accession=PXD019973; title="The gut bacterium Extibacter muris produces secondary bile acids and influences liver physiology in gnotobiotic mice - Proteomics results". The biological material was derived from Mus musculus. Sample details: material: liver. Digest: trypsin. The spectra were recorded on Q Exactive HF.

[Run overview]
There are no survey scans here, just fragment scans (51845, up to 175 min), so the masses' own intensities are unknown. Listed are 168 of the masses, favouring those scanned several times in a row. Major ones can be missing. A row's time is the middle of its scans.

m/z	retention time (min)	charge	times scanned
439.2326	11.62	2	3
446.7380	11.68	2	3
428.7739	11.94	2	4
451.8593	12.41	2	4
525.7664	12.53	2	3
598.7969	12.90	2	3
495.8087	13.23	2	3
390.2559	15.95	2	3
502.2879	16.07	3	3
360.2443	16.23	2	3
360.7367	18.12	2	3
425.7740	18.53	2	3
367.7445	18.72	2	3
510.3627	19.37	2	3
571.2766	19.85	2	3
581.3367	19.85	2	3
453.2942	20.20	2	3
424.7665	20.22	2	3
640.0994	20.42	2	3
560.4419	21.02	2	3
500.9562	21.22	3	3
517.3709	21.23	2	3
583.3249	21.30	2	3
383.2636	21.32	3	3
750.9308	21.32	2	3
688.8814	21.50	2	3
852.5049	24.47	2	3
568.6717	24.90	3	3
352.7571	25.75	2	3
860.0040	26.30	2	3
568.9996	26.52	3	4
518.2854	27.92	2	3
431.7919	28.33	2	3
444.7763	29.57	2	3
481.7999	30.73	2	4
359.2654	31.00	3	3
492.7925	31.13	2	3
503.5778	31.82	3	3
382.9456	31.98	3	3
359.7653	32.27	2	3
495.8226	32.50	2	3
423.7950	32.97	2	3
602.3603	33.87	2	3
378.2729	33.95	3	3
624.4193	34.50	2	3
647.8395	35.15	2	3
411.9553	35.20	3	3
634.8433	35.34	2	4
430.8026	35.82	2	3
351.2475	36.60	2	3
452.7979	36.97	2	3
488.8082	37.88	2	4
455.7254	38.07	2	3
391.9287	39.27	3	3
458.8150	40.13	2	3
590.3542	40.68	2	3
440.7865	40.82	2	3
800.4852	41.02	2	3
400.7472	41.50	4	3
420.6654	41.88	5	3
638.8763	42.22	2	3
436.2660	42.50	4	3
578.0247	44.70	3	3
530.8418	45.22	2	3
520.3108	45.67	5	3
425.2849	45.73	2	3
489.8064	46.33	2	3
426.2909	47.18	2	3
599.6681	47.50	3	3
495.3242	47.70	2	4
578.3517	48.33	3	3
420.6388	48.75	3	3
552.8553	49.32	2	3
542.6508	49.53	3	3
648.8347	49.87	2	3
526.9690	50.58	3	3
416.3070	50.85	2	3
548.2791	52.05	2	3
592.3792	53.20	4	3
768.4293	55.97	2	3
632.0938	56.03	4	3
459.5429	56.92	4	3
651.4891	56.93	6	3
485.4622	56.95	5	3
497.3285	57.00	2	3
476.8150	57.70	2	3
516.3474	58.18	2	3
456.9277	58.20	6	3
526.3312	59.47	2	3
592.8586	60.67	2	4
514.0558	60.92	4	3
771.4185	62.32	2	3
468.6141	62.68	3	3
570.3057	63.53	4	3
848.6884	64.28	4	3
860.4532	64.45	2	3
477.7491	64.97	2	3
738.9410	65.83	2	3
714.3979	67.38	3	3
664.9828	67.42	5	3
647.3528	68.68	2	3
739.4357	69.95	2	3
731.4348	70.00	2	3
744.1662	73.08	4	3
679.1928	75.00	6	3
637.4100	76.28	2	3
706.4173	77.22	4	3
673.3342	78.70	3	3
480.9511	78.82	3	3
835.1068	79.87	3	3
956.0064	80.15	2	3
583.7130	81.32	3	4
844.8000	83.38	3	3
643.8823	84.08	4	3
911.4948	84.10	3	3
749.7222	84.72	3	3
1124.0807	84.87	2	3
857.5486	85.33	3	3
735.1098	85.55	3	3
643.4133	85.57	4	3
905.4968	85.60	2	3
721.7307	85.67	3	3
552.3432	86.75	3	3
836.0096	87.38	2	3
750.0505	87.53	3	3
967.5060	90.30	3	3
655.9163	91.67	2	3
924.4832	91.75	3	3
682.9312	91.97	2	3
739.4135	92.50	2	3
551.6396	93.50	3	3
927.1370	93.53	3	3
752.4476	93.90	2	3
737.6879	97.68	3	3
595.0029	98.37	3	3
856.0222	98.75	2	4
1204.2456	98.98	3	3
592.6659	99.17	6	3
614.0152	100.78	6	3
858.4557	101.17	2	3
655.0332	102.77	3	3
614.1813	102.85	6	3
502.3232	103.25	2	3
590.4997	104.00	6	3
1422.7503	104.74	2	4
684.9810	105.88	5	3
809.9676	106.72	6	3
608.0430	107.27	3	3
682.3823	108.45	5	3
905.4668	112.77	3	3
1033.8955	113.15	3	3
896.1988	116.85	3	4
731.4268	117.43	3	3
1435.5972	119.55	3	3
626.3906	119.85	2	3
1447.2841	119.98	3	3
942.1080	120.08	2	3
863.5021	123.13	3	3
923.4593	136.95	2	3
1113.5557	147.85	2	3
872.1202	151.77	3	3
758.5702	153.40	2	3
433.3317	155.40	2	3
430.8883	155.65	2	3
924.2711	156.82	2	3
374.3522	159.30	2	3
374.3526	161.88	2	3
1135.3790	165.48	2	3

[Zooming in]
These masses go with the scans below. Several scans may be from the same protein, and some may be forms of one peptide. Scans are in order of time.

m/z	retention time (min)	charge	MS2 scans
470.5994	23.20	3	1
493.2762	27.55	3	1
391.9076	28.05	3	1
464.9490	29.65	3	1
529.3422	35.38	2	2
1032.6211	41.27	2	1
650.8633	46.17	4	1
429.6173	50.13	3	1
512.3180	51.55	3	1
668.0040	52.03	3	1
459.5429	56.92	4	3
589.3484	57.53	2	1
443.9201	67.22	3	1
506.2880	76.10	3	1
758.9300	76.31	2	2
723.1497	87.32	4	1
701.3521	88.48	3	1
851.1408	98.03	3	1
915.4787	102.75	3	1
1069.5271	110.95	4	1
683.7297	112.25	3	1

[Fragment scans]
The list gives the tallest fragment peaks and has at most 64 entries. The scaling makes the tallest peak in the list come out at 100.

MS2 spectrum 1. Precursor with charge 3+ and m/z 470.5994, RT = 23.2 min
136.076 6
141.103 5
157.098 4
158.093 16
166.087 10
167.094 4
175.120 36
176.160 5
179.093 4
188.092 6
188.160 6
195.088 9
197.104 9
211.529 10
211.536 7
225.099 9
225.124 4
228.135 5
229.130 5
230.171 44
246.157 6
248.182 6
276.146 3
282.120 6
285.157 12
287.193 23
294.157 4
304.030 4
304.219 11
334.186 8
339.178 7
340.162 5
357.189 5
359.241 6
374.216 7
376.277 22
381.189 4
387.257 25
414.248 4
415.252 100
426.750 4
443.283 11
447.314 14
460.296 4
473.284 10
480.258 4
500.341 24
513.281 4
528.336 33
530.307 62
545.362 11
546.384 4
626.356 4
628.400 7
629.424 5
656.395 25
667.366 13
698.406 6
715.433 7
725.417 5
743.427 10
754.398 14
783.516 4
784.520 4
Suggested sequence: (tmt)-GQLQSHGVQAR, very high, 99%
Peak labels: 157.098 (int GV) | 158.093 (y1-NH3) | 167.094 (int HG-CO) | 175.120 (y1) | 195.088 (int HG) | 197.104 (int SH-CO) | 225.099 (int SH) | 228.135 (int VQ) | 229.130 (y2-NH3) | 230.171 (intact tag) | 246.157 (y2) | 282.120 (int SHG) | 285.157 (int GVQ) | 287.193 (b1) | 294.157 (int HGV) | 334.186 (y6²⁺) | 357.189 (y3-NH3) | 374.216 (y3) | 381.189 (int SHGV) | 387.257 (a2) | 415.252 (b2) | 473.284 (y4) | 500.341 (a3) | 513.281 (y5-NH3) | 528.336 (b3) | 530.307 (y5) | 628.400 (a4) | 656.395 (b4) | 667.366 (y6) | 715.433 (a5) | 725.417 (b5-H2O) | 743.427 (b5) | 754.398 (y7)

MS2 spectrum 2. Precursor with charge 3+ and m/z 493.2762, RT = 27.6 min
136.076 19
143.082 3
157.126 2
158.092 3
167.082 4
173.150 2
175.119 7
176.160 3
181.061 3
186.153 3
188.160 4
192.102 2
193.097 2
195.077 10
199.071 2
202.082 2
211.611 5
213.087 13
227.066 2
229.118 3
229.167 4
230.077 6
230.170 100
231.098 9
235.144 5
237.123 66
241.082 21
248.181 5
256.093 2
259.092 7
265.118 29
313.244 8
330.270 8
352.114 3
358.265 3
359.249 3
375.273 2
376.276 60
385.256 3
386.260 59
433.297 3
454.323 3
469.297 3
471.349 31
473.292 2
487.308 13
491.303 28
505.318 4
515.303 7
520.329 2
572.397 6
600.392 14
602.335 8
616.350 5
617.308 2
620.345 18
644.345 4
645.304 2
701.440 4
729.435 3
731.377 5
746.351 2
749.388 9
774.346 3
Suggested sequence: LK(tmt)EEEEDK(tmt), very high, 99%
Peak labels: 230.170 (intact tag) | 358.265 (y1-H2O) | 359.249 (y1-NH3) | 376.276 (y1) | 454.323 (b2-NH3) | 471.349 (b2) | 473.292 (y2-H2O) | 491.303 (y2) | 572.397 (a3) | 600.392 (b3) | 602.335 (y3-H2O) | 616.350 (int K(tmt)EE) | 620.345 (y3) | 701.440 (a4) | 729.435 (b4) | 731.377 (y4-H2O) | 749.388 (y4)

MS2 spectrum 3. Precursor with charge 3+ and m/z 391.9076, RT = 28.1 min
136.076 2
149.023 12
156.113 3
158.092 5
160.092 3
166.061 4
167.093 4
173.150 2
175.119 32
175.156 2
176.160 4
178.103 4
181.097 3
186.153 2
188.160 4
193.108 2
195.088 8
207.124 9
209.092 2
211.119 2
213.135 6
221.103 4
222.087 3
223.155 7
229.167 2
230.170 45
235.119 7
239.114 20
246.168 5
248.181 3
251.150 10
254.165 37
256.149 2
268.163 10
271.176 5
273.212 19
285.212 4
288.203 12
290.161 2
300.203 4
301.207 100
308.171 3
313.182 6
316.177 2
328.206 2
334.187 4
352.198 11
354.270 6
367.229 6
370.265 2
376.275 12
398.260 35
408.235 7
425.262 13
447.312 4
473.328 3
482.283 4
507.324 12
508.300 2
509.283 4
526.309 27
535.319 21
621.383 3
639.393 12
Suggested sequence: (tmt)-APHLTHLR, very high, 99%
Peak labels: 158.092 (y1-NH3) | 175.119 (y1) | 207.124 (int PH-CO) | 211.119 (int TH-CO) | 213.135 (y3²⁺) | 221.103 (int TH-H2O) | 223.155 (int HL-CO) | 230.170 (intact tag) | 235.119 (int PH) | 239.114 (int TH) | 251.150 (int HL) | 268.163 (b3²⁺) | 271.176 (y2-NH3) | 273.212 (a1) | 288.203 (y2) | 301.207 (b1) | 334.187 (int HLT-H2O) | 352.198 (int HLT) | 370.265 (a2) | 398.260 (b2) | 408.235 (y3-NH3) | 425.262 (y3) | 507.324 (a3) | 508.300 (y4-H2O) | 509.283 (y4-NH3) | 526.309 (y4) | 535.319 (b3) | 621.383 (y5-H2O) | 639.393 (y5)

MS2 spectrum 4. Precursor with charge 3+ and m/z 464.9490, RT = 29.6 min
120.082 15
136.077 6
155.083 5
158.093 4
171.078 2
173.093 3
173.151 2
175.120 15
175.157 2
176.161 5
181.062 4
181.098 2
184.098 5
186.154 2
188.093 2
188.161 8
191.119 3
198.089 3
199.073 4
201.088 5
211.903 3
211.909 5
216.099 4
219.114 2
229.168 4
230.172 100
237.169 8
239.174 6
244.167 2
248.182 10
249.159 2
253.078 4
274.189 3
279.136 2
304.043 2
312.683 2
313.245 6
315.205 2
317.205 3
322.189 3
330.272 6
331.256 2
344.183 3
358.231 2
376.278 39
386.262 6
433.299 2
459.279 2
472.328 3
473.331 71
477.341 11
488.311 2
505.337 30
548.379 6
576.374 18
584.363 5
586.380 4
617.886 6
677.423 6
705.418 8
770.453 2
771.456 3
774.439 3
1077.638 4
Suggested sequence: K(tmt)FAESQPK(tmt), low, 60%; something else, low, 40%
Peak labels: 120.082 (immonium F) | 173.093 (int AE-CO) | 191.119 (int FA-CO) | 198.089 (int SQ-H2O) | 201.088 (int AE) | 216.099 (int SQ) | 219.114 (int FA) | 230.172 (intact tag) | 237.169 (y2²⁺) | 244.167 (b2-H2O²⁺) | 330.272 (a1) | 376.278 (y1) | 459.279 (precursor-NH3³⁺) | 473.331 (y2) | 477.341 (a2) | 488.311 (b2-NH3) | 505.337 (b2) | 548.379 (a3) | 576.374 (b3) | 584.363 (y3-NH3) | 677.423 (a4) | 705.418 (b4) | 774.439 (b5-H2O)

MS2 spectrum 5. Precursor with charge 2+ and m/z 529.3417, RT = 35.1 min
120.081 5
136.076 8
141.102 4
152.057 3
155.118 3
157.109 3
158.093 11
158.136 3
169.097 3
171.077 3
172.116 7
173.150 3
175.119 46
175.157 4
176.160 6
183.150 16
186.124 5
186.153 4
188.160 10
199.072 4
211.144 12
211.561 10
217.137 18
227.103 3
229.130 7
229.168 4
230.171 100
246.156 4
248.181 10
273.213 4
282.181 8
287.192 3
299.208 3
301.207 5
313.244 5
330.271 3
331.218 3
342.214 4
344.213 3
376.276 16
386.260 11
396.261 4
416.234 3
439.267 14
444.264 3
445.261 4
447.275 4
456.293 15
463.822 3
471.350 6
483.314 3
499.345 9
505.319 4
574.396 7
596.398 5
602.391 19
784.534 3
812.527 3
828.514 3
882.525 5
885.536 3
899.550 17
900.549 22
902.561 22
Suggested sequence: MLK(tmt)PLAR, high, 90%
Peak labels: 157.109 (y1-H2O) | 158.093 (y1-NH3) | 175.119 (y1) | 217.137 (a2) | 229.130 (y2-NH3) | 230.171 (intact tag) | 246.156 (y2) | 282.181 (int PLA) | 342.214 (y3-NH3) | 439.267 (y4-NH3) | 456.293 (y4) | 463.822 (y6²⁺) | 574.396 (a3) | 602.391 (b3) | 784.534 (a5) | 812.527 (b5)

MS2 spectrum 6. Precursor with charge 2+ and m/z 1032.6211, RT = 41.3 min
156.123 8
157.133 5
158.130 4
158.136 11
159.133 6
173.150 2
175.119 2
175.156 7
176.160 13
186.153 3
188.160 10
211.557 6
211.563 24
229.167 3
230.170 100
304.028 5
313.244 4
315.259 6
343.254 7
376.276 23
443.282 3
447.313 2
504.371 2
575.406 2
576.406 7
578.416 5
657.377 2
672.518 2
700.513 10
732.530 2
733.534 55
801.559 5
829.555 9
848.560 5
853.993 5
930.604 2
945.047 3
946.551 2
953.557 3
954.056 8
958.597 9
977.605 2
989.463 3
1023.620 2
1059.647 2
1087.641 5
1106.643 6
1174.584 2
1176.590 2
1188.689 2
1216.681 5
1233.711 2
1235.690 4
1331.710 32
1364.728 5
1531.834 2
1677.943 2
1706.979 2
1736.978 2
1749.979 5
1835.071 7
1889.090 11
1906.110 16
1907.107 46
Suggested sequence: (tmt)-LK(tmt)EEEEDK(tmt)K(tmt), very high, 99%
Peak labels: 230.170 (intact tag) | 315.259 (a1) | 343.254 (b1) | 376.276 (y1) | 672.518 (a2) | 700.513 (b2) | 733.534 (y2) | 801.559 (a3) | 829.555 (b3) | 848.560 (y3) | 930.604 (a4) | 958.597 (b4) | 977.605 (y4) | 1023.620 (precursor-H2O²⁺) | 1059.647 (a5) | 1087.641 (b5) | 1106.643 (y5) | 1188.689 (a6) | 1216.681 (b6) | 1235.690 (y6) | 1331.710 (b7) | 1364.728 (y7)

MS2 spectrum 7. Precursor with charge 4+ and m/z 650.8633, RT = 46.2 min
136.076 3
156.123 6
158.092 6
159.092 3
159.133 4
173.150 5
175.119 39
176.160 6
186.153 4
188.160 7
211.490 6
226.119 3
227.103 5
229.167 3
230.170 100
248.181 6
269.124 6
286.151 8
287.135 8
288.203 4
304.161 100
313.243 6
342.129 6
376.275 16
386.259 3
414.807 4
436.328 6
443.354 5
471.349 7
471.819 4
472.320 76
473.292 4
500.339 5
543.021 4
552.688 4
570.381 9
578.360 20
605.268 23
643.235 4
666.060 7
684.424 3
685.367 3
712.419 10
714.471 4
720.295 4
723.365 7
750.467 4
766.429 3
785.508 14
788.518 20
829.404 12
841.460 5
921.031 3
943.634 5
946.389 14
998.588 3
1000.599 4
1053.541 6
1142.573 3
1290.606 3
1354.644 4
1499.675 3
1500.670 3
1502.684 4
Suggested sequence: (tmt)-KIK(tmt)DPDAAK(tmt)PEDWDER, high, 90%; K(tmt)IK(tmt)DPDAAK(tmt)PEDWDER, very low, 5%
These differ only in where the modification sits.
Peak labels (top candidate): 158.092 (y1-NH3) | 159.092 (immonium W) | 175.119 (y1) | 227.103 (int PE) | 230.170 (intact tag) | 286.151 (y2-H2O) | 287.135 (y2-NH3) | 304.161 (y2) | 342.129 (int PED) | 414.807 (b3²⁺) | 443.354 (a2) | 471.349 (b2) | 472.320 (b4²⁺) | 473.292 (int K(tmt)D) | 500.339 (int AAK(tmt)) | 578.360 (b6²⁺) | 605.268 (y4) | 643.235 (int PEDWD) | 666.060 (b12³⁺) | 685.367 (int K(tmt)DPD) | 712.419 (int PDAAK(tmt)) | 720.295 (y5) | 723.365 (y10²⁺) | 766.429 (b14³⁺) | 829.404 (y12²⁺) | 943.634 (b4) | 946.389 (y7) | 998.588 (b12²⁺)

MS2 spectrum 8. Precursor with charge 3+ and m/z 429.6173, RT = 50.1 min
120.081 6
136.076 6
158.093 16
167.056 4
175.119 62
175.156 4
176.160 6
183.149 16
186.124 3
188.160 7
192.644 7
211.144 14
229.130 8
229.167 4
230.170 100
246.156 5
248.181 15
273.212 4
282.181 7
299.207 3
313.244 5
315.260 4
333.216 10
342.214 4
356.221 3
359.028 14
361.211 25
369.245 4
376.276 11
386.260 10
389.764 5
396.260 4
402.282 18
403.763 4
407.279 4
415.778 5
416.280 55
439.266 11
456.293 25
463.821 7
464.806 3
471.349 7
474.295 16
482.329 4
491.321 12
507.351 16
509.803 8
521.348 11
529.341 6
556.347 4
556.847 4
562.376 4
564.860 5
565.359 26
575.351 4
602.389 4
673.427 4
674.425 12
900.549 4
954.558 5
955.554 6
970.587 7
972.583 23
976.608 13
Relative to scan 5, this peptide measures about 229.16 Da heavier. The peaks in common include that scan's y1, y2, y4 and y6²⁺.
Suggested sequence: (tmt)-MLK(tmt)PLAR, very high, 99%
Peak labels: 158.093 (y1-NH3) | 175.119 (y1) | 229.130 (y2-NH3) | 230.170 (intact tag) | 246.156 (y2) | 282.181 (int PLA) | 333.216 (a1) | 342.214 (y3-NH3) | 361.211 (b1) | 407.279 (y5²⁺) | 416.280 (b3²⁺) | 439.266 (y4-NH3) | 456.293 (y4) | 463.821 (y6²⁺) | 464.806 (b4²⁺) | 474.295 (b2) | 521.348 (b5²⁺)

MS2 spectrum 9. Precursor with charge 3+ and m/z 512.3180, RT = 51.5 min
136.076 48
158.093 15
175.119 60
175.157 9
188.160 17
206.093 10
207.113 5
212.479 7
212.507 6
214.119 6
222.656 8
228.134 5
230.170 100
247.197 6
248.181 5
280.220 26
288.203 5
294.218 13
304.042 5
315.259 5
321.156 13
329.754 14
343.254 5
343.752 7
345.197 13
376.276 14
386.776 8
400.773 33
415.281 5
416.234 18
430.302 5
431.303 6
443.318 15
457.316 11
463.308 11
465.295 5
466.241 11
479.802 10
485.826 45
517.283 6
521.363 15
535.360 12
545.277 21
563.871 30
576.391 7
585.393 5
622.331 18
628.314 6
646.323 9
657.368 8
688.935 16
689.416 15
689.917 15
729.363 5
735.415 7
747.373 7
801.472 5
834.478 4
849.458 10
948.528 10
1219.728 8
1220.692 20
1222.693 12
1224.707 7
Suggested sequence: (tmt)-K(tmt)VNLGVGAYR, high, 90%
Peak labels: 136.076 (immonium Y) | 158.093 (y1-NH3) | 175.119 (y1) | 214.119 (int GVG) | 228.134 (int VGA) | 230.170 (intact tag) | 294.218 (b1²⁺) | 321.156 (y2-NH3) | 343.752 (b2²⁺) | 400.773 (b3²⁺) | 457.316 (b4²⁺) | 466.241 (y4) | 485.826 (b5²⁺) | 535.360 (b6²⁺) | 563.871 (b7²⁺) | 622.331 (y6) | 735.415 (y7) | 849.458 (y8) | 948.528 (y9)

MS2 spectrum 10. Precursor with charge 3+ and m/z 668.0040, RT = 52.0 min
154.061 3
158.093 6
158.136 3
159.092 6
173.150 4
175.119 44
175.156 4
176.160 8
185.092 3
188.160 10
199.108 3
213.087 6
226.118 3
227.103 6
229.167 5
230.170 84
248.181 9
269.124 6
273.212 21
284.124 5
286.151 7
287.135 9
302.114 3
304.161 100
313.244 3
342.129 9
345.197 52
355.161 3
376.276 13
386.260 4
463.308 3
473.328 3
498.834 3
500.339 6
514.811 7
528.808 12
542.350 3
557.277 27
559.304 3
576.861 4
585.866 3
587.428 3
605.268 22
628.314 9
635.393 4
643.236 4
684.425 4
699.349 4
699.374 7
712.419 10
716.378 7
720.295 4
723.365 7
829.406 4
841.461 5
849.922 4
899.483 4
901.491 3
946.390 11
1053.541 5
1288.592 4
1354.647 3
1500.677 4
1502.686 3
Relative to scan 7, the neutral mass is about 598.43 Da lighter. Recurring here: scan 7's y1, y2, y4, y5, y7, y10²⁺ and y12²⁺. Moved by the same mass, divided by the ion's charge: scan 7's b4 to 345.197 (b1 here), b12²⁺ to 699.374 (b9²⁺ here).
Suggested sequence: (tmt)-DPDAAK(tmt)PEDWDER, very high, 99%
Peak labels: 158.093 (y1-NH3) | 159.092 (immonium W) | 175.119 (y1) | 185.092 (int PD-CO) | 199.108 (int PE-CO) | 213.087 (int PD) | 227.103 (int PE) | 230.170 (intact tag) | 284.124 (int PDA) | 286.151 (y2-H2O) | 287.135 (y2-NH3) | 302.114 (int DW) | 304.161 (y2) | 342.129 (int PED) | 345.197 (b1) | 355.161 (int PDAA) | 500.339 (int AAK(tmt)) | 528.808 (b6²⁺) | 557.277 (b3) | 605.268 (y4) | 628.314 (b4) | 643.236 (int PEDWD) | 699.349 (b5) | 699.374 (b9²⁺) | 712.419 (int PDAAK(tmt)) | 720.295 (y5) | 723.365 (y10²⁺) | 829.406 (y12²⁺) | 849.922 (b11²⁺) | 946.390 (y7)

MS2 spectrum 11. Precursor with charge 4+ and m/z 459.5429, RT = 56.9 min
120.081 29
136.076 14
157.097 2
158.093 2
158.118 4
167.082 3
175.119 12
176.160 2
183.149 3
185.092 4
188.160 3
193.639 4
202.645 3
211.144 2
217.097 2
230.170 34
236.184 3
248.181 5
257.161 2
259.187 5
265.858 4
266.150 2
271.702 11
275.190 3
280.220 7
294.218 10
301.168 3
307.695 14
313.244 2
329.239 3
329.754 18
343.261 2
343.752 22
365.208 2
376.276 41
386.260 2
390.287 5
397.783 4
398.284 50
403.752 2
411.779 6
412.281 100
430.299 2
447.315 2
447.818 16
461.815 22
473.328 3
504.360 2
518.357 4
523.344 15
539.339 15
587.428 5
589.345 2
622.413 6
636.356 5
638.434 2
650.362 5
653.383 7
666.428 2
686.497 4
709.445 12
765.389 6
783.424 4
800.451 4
Suggested sequence: (tmt)-K(tmt)VHVIFNYK(tmt), very high, 99%
Peak labels: 120.081 (immonium F) | 136.076 (immonium Y) | 230.170 (intact tag) | 275.190 (b3³⁺) | 294.218 (b1²⁺) | 343.752 (b2²⁺) | 376.276 (y1) | 412.281 (b3²⁺) | 461.815 (b4²⁺) | 518.357 (b5²⁺) | 539.339 (y2) | 587.428 (b1) | 636.356 (y3-NH3) | 653.383 (y3) | 686.497 (b2) | 783.424 (y4-NH3) | 800.451 (y4)

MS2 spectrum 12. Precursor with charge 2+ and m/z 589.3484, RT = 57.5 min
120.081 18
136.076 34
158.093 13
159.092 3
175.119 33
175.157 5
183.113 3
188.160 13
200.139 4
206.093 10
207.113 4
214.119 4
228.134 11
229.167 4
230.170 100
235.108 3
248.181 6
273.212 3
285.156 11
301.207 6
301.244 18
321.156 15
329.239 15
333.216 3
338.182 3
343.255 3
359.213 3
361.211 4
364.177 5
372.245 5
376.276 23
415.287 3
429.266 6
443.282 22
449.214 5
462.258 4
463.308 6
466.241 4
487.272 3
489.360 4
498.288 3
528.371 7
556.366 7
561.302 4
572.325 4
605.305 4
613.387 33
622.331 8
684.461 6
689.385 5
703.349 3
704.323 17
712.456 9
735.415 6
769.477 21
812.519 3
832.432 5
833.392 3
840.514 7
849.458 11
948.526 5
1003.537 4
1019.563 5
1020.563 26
Compared with scan 9, the neutral mass is about 357.25 Da lighter. The peaks in common include that scan's y1, y4, y6, y7 and y8.
Suggested sequence: (tmt)-VNLGVGAYR, very high, 99%
Peak labels: 136.076 (immonium Y) | 158.093 (y1-NH3) | 175.119 (y1) | 200.139 (int NL-CO) | 207.113 (int AY-CO) | 214.119 (int GVG) | 228.134 (int NL) | 230.170 (intact tag) | 235.108 (int AY) | 285.156 (int NLG) | 301.244 (a1) | 321.156 (y2-NH3) | 329.239 (b1) | 338.182 (y2) | 415.287 (a2) | 443.282 (b2) | 449.214 (y4-NH3) | 466.241 (y4) | 528.371 (a3) | 556.366 (b3) | 605.305 (y6-NH3) | 613.387 (b4) | 622.331 (y6) | 684.461 (a5) | 712.456 (b5) | 735.415 (y7) | 769.477 (b6) | 812.519 (a7) | 832.432 (y8-NH3) | 840.514 (b7) | 849.458 (y8)

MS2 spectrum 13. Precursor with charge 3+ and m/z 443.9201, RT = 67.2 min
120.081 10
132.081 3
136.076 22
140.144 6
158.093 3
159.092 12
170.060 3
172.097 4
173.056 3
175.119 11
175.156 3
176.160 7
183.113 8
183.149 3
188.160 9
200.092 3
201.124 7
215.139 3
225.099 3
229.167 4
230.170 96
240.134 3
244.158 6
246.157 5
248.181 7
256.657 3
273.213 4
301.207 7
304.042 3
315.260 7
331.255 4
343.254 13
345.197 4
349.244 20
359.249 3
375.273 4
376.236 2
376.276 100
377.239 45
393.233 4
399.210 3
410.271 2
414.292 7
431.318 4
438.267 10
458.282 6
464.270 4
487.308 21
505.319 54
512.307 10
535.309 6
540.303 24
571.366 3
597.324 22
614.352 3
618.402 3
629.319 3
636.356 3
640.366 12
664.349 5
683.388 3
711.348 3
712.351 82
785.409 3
Suggested sequence: (tmt)-FYGDLEK(tmt), high, 95%
Peak labels: 120.081 (immonium F) | 136.076 (immonium Y) | 173.056 (int GD) | 230.170 (intact tag) | 244.158 (y2-H2O²⁺) | 349.244 (a1) | 359.249 (y1-NH3) | 376.276 (y1) | 377.239 (b1) | 487.308 (y2-H2O) | 505.319 (y2) | 512.307 (a2) | 540.303 (b2) | 597.324 (b3) | 618.402 (y3) | 712.351 (b4)

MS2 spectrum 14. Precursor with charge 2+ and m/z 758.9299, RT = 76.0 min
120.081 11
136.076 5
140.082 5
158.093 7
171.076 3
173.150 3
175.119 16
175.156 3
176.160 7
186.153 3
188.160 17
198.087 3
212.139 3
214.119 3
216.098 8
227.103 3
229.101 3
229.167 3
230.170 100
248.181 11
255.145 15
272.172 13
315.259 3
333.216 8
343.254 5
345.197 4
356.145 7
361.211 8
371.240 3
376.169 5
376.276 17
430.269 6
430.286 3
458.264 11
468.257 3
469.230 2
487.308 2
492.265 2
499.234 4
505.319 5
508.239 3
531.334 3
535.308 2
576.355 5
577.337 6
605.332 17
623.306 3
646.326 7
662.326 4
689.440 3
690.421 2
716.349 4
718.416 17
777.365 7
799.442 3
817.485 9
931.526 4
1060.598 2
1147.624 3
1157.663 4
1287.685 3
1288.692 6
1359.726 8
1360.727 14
Suggested sequence: (tmt)-PMFIVNTNVPR, very high, 99%
Peak labels: 120.081 (immonium F) | 158.093 (y1-NH3) | 175.119 (y1) | 230.170 (intact tag) | 255.145 (y2-NH3) | 272.172 (y2) | 371.240 (y3) | 430.269 (a2) | 458.264 (b2) | 468.257 (y4-NH3) | 577.337 (a3) | 605.332 (b3) | 690.421 (a4) | 718.416 (b4) | 799.442 (y7) | 817.485 (b5) | 931.526 (b6)

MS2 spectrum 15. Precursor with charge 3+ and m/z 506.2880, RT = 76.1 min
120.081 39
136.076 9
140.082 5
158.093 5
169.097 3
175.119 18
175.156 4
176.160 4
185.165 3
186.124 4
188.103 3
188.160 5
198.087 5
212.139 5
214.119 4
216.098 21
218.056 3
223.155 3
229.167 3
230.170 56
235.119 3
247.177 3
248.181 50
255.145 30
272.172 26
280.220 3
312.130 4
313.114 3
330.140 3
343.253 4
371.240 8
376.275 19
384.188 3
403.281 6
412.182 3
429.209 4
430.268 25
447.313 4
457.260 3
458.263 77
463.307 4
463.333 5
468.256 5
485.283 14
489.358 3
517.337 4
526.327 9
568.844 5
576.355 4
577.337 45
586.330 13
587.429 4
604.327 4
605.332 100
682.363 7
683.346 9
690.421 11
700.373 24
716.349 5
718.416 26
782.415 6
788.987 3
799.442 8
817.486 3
The same neutral mass as scan 14, in a different charge state and at about the same time. Recurring here: scan 14's b2, b3, b4, b5, y1, y2, y3 and y7.
Suggested sequence: (tmt)-PMFIVNTNVPR, very high, 99%
Peak labels: 120.081 (immonium F) | 158.093 (y1-NH3) | 175.119 (y1) | 186.124 (y3²⁺) | 188.103 (int NT-CO) | 198.087 (int NT-H2O) | 214.119 (int VN) | 216.098 (int NT) | 230.170 (intact tag) | 255.145 (y2-NH3) | 272.172 (y2) | 312.130 (int NTN-H2O) | 330.140 (int NTN) | 371.240 (y3) | 429.209 (int VNTN) | 430.268 (a2) | 458.263 (b2) | 468.256 (y4-NH3) | 485.283 (y4) | 577.337 (a3) | 586.330 (y5) | 605.332 (b3) | 682.363 (y6-H2O) | 683.346 (y6-NH3) | 690.421 (a4) | 700.373 (y6) | 718.416 (b4) | 782.415 (y7-NH3) | 799.442 (y7) | 817.486 (b5)

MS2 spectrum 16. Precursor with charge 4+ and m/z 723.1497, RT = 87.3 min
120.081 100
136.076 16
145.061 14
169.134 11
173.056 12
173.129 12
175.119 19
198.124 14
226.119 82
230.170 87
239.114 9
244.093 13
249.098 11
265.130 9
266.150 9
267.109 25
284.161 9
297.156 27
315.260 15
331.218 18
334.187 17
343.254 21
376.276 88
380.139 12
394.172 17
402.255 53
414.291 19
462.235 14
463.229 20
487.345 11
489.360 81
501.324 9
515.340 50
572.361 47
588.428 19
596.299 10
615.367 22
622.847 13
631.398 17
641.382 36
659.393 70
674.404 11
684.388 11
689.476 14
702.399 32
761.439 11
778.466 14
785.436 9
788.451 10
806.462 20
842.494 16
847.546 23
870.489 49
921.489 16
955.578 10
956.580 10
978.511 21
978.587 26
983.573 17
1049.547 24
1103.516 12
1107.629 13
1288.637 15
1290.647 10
Suggested sequence: (tmt)-TAIGSFN(deam)GALSTVPVHEMGTTVIK(tmt), very high, 99%
Peak labels: 120.081 (immonium F) | 145.061 (int GS) | 173.056 (int N(deam)G) | 230.170 (intact tag) | 239.114 (int HE-CO) | 244.093 (int N(deam)GA) | 249.098 (int HE-H2O) | 267.109 (int HE) | 331.218 (b1) | 334.187 (int PVH) | 376.276 (y1) | 402.255 (b2) | 463.229 (int PVHE) | 487.345 (a3) | 489.360 (y2) | 515.340 (b3) | 572.361 (b4) | 588.428 (y3) | 622.847 (y9²⁺) | 631.398 (a5) | 641.382 (b5-H2O) | 659.393 (b5) | 689.476 (y4) | 761.439 (y12-H2O²⁺) | 778.466 (a6) | 788.451 (b6-H2O) | 806.462 (b6) | 847.546 (y6) | 921.489 (b7) | 978.511 (b8) | 978.587 (y7) | 1049.547 (b9) | 1107.629 (y8)

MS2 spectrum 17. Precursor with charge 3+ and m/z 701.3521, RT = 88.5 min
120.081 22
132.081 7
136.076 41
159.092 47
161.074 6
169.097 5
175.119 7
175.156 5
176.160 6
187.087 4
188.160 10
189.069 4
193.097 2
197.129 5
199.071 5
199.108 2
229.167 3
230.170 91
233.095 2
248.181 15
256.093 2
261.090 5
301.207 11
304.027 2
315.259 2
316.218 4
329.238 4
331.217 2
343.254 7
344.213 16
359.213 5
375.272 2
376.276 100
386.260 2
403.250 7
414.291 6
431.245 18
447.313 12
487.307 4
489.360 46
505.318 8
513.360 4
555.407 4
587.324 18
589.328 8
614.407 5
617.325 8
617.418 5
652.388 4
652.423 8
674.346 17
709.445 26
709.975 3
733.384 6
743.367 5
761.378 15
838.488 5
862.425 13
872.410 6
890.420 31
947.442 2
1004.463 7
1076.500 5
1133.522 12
Suggested sequence: (tmt)-NSWGSEWGMEGYIK(tmt), very high, 99%
Peak labels: 136.076 (immonium Y) | 159.092 (immonium W) | 161.074 (int GM-CO) | 189.069 (int GM) | 230.170 (intact tag) | 233.095 (int ME-CO) | 261.090 (int ME) | 316.218 (a1) | 344.213 (b1) | 376.276 (y1) | 403.250 (a2) | 431.245 (b2) | 489.360 (y2) | 589.328 (a3) | 617.325 (b3) | 652.423 (y3) | 674.346 (b4) | 709.445 (y4) | 733.384 (a5) | 743.367 (y11²⁺) | 761.378 (b5) | 838.488 (y5) | 862.425 (a6) | 872.410 (b6-H2O) | 890.420 (b6) | 1076.500 (b7) | 1133.522 (b8)

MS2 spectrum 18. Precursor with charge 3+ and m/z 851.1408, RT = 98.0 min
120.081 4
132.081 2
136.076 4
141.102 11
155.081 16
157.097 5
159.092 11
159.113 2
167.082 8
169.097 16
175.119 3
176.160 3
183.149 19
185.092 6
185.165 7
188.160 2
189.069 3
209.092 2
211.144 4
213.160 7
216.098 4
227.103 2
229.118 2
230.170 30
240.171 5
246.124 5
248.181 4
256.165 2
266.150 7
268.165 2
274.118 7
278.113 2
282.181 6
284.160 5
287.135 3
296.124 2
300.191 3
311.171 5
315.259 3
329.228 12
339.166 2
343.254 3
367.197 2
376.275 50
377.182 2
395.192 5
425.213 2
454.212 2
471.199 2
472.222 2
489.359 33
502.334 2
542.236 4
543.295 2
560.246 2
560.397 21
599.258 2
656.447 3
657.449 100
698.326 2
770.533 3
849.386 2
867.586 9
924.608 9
Suggested sequence: IVSWSQAGVEPSVMGVGPIPAIK(tmt), high, 90%
Peak labels: 141.102 (int PA-CO) | 155.081 (int GP) | 157.097 (int GV) | 159.092 (immonium W) | 167.082 (int PS-H2O) | 169.097 (int PA) | 183.149 (int PI-CO) | 185.092 (int PS) | 185.165 (a2) | 189.069 (int MG) | 209.092 (int EP-H2O) | 211.144 (int PI) | 213.160 (b2) | 216.098 (int SQ) | 227.103 (int EP) | 229.118 (int VE) | 230.170 (intact tag) | 246.124 (int SW-CO) | 266.150 (int PSV-H2O) | 268.165 (int GPI) | 274.118 (int SW) | 282.181 (b3-H2O) | 284.160 (int PSV) | 287.135 (int SQA) | 300.191 (b3) | 311.171 (int GVGP) | 329.228 (y4²⁺) | 376.275 (y1) | 472.222 (int PSVMG) | 489.359 (y2) | 560.397 (y3) | 657.449 (y4) | 770.533 (y5) | 867.586 (y6) | 924.608 (y7)

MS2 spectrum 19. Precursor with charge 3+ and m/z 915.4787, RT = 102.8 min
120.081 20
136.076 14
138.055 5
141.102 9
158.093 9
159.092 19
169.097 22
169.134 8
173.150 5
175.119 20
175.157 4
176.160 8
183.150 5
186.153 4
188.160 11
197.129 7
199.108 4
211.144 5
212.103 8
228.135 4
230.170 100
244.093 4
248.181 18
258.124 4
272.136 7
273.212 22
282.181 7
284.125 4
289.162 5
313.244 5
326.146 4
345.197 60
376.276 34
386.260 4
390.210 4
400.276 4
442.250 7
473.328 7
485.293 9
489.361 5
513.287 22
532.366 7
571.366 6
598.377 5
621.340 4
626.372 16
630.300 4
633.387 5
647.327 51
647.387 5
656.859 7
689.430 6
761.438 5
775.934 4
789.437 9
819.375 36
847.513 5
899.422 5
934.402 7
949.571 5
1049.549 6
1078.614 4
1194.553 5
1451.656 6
Suggested sequence: (tmt)-DPAIYFK(tmt)EQFLDGDAWTNR, very high, 99%
Peak labels: 120.081 (immonium F) | 136.076 (immonium Y) | 141.102 (int PA-CO) | 158.093 (y1-NH3) | 159.092 (immonium W) | 169.097 (int PA) | 175.119 (y1) | 230.170 (intact tag) | 244.093 (int GDA) | 258.124 (int AW) | 272.136 (y2-NH3) | 282.181 (int PAI) | 289.162 (y2) | 345.197 (b1) | 390.210 (y3) | 442.250 (b2) | 485.293 (a3) | 513.287 (b3) | 598.377 (a4) | 626.372 (b4) | 630.300 (y5-NH3) | 647.327 (y5) | 647.387 (b7²⁺) | 761.438 (a5) | 775.934 (b9²⁺) | 789.437 (b5) | 819.375 (y7) | 934.402 (y8) | 949.571 (int PAIYFK(tmt)) | 1049.549 (b14²⁺) | 1194.553 (y10) | 1451.656 (y12)

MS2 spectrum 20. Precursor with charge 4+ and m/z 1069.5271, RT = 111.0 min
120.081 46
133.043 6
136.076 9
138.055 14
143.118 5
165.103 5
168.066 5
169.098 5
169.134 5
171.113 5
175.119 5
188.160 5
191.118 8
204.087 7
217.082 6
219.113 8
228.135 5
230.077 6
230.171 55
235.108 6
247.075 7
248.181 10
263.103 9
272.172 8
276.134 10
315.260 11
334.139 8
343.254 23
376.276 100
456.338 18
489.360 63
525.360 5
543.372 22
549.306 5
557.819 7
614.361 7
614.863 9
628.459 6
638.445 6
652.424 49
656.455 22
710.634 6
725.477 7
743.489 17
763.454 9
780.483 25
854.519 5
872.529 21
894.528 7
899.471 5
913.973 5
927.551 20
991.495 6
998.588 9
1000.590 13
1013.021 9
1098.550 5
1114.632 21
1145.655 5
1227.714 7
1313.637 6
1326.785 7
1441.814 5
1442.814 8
Suggested sequence: (tmt)-LISLSEQNLVDC(cam)SHAQGNQGC(cam)N(deam)GGLMDFAFQYIK(tmt) isolated at M+1, low, 55%; (tmt)-LISLSEQNLVDC(cam)SHAQGNQGC(cam)NGGLMDFAFQYIK(tmt) isolated at M+2, very low, 30%; something else, very low, 15%
A deamidated peptide is hard to tell from a heavier isotope of the unmodified one.
Peak labels (top candidate): 120.081 (immonium F) | 133.043 (immonium C(cam)) | 136.076 (immonium Y) | 143.118 (int GL-CO) | 171.113 (int GL) | 191.118 (int FA-CO) | 217.082 (int SE) | 219.113 (int FA) | 228.135 (int NL) | 230.077 (int N(deam)GG) | 230.171 (intact tag) | 235.108 (int DF-CO) | 247.075 (int MD) | 263.103 (int DF) | 276.134 (int FQ) | 315.260 (a1) | 334.139 (int DFA) | 343.254 (b1) | 376.276 (y1) | 456.338 (b2) | 489.360 (y2) | 525.360 (b3-H2O) | 543.372 (b3) | 628.459 (a4) | 638.445 (b4-H2O) | 652.424 (y3) | 656.455 (b4) | 725.477 (b5-H2O) | 743.489 (b5) | 763.454 (y4-NH3) | 780.483 (y4) | 854.519 (b6-H2O) | 872.529 (b6) | 927.551 (y5) | 998.588 (y6) | 1000.590 (b7) | 1013.021 (b16²⁺) | 1098.550 (b18²⁺) | 1114.632 (b8) | 1145.655 (y7) | 1227.714 (b9) | 1326.785 (b10) | 1441.814 (b11) | 1442.814 (b11 13C)

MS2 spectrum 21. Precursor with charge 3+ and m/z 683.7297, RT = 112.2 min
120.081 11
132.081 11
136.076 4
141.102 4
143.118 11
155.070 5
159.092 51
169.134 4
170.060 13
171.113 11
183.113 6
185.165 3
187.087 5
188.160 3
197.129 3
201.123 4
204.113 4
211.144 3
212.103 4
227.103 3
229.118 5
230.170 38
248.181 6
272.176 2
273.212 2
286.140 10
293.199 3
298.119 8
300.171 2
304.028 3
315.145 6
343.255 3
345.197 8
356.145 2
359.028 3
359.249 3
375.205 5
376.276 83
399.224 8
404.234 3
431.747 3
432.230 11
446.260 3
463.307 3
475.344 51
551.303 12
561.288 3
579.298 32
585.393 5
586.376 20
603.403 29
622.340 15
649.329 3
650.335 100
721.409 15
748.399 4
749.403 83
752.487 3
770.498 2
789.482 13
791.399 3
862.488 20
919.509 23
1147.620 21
Suggested sequence: (tmt)-DSFAVLGLDLWQVK(tmt), very high, 99%
Peak labels: 120.081 (immonium F) | 143.118 (int AV-CO) | 159.092 (immonium W) | 171.113 (int AV) | 201.123 (int LD-CO) | 229.118 (int LD) | 230.170 (intact tag) | 272.176 (int LW-CO) | 286.140 (int GLD) | 300.171 (int LW) | 315.145 (int WQ) | 345.197 (b1) | 359.249 (y1-NH3) | 376.276 (y1) | 399.224 (int LGLD) | 404.234 (a2) | 432.230 (b2) | 475.344 (y2) | 551.303 (a3) | 561.288 (b3-H2O) | 579.298 (b3) | 585.393 (y3-H2O) | 586.376 (y3-NH3) | 603.403 (y3) | 622.340 (a4) | 650.335 (b4) | 721.409 (a5) | 749.403 (b5) | 789.482 (y4) | 862.488 (b6) | 919.509 (b7) | 1147.620 (b9)

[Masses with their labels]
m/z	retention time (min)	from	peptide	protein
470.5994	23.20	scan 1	(tmt)-GQLQSHGVQAR	Rbm10
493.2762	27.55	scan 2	LK(tmt)EEEEDK(tmt)	Calr
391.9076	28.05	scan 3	(tmt)-APHLTHLR	Acat2
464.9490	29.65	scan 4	K(tmt)FAESQPK(tmt) (uncertain)	Eef1g, if the peptide is right
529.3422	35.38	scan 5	MLK(tmt)PLAR	Acat2
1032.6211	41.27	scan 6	(tmt)-LK(tmt)EEEEDK(tmt)K(tmt)	Calr
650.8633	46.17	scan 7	(tmt)-KIK(tmt)DPDAAK(tmt)PEDWDER (site uncertain)	Calr
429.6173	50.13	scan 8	(tmt)-MLK(tmt)PLAR	Acat2
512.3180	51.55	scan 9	(tmt)-K(tmt)VNLGVGAYR	Got1
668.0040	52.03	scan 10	(tmt)-DPDAAK(tmt)PEDWDER	Calr
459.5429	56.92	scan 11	(tmt)-K(tmt)VHVIFNYK(tmt)	Calr
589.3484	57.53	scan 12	(tmt)-VNLGVGAYR	Got1
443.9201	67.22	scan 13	(tmt)-FYGDLEK(tmt)	Calr
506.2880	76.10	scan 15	(tmt)-PMFIVNTNVPR	Mif
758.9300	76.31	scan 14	(tmt)-PMFIVNTNVPR	Mif
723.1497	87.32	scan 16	(tmt)-TAIGSFN(deam)GALSTVPVHEMGTTVIK(tmt)	Acat2
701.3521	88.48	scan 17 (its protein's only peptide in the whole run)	(tmt)-NSWGSEWGMEGYIK(tmt)	Ctsl (rests on one peptide)
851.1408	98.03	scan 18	IVSWSQAGVEPSVMGVGPIPAIK(tmt)	Acat2
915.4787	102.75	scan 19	(tmt)-DPAIYFK(tmt)EQFLDGDAWTNR	Calr
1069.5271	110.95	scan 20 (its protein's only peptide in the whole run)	(tmt)-LISLSEQNLVDC(cam)SHAQGNQGC(cam)N(deam)GGLMDFAFQYIK(tmt) isolated at M+1 (uncertain)	Ctsl (rests on one peptide)
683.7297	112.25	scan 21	(tmt)-DSFAVLGLDLWQVK(tmt)	Calr

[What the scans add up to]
- Scans 2, 6, 7, 10, 11, 13, 19 and 21: 8 peptides of Calreticulin (Calr, P14211). These scans cover residues 18-36, 56-62, 143-151, 207-222, 309-322 and 367-375 of its 416 residues.
- Scans 3, 5, 8, 16 and 18: 4 peptides of Acetyl-CoA acetyltransferase, cytosolic (Acat2, Q8CAY6). These scans cover residues 16-39, 125-132 and 273-302 of its 397 residues.
- Scans 9 and 12: 2 peptides of Aspartate aminotransferase, cytoplasmic (Got1, P05201). These scans cover residues 33-42 of its 413 residues.
- Scans 17 and 20: 2 peptides of Procathepsin L (Ctsl, P06797). These scans cover residues 158-191 and 300-313 of its 334 residues.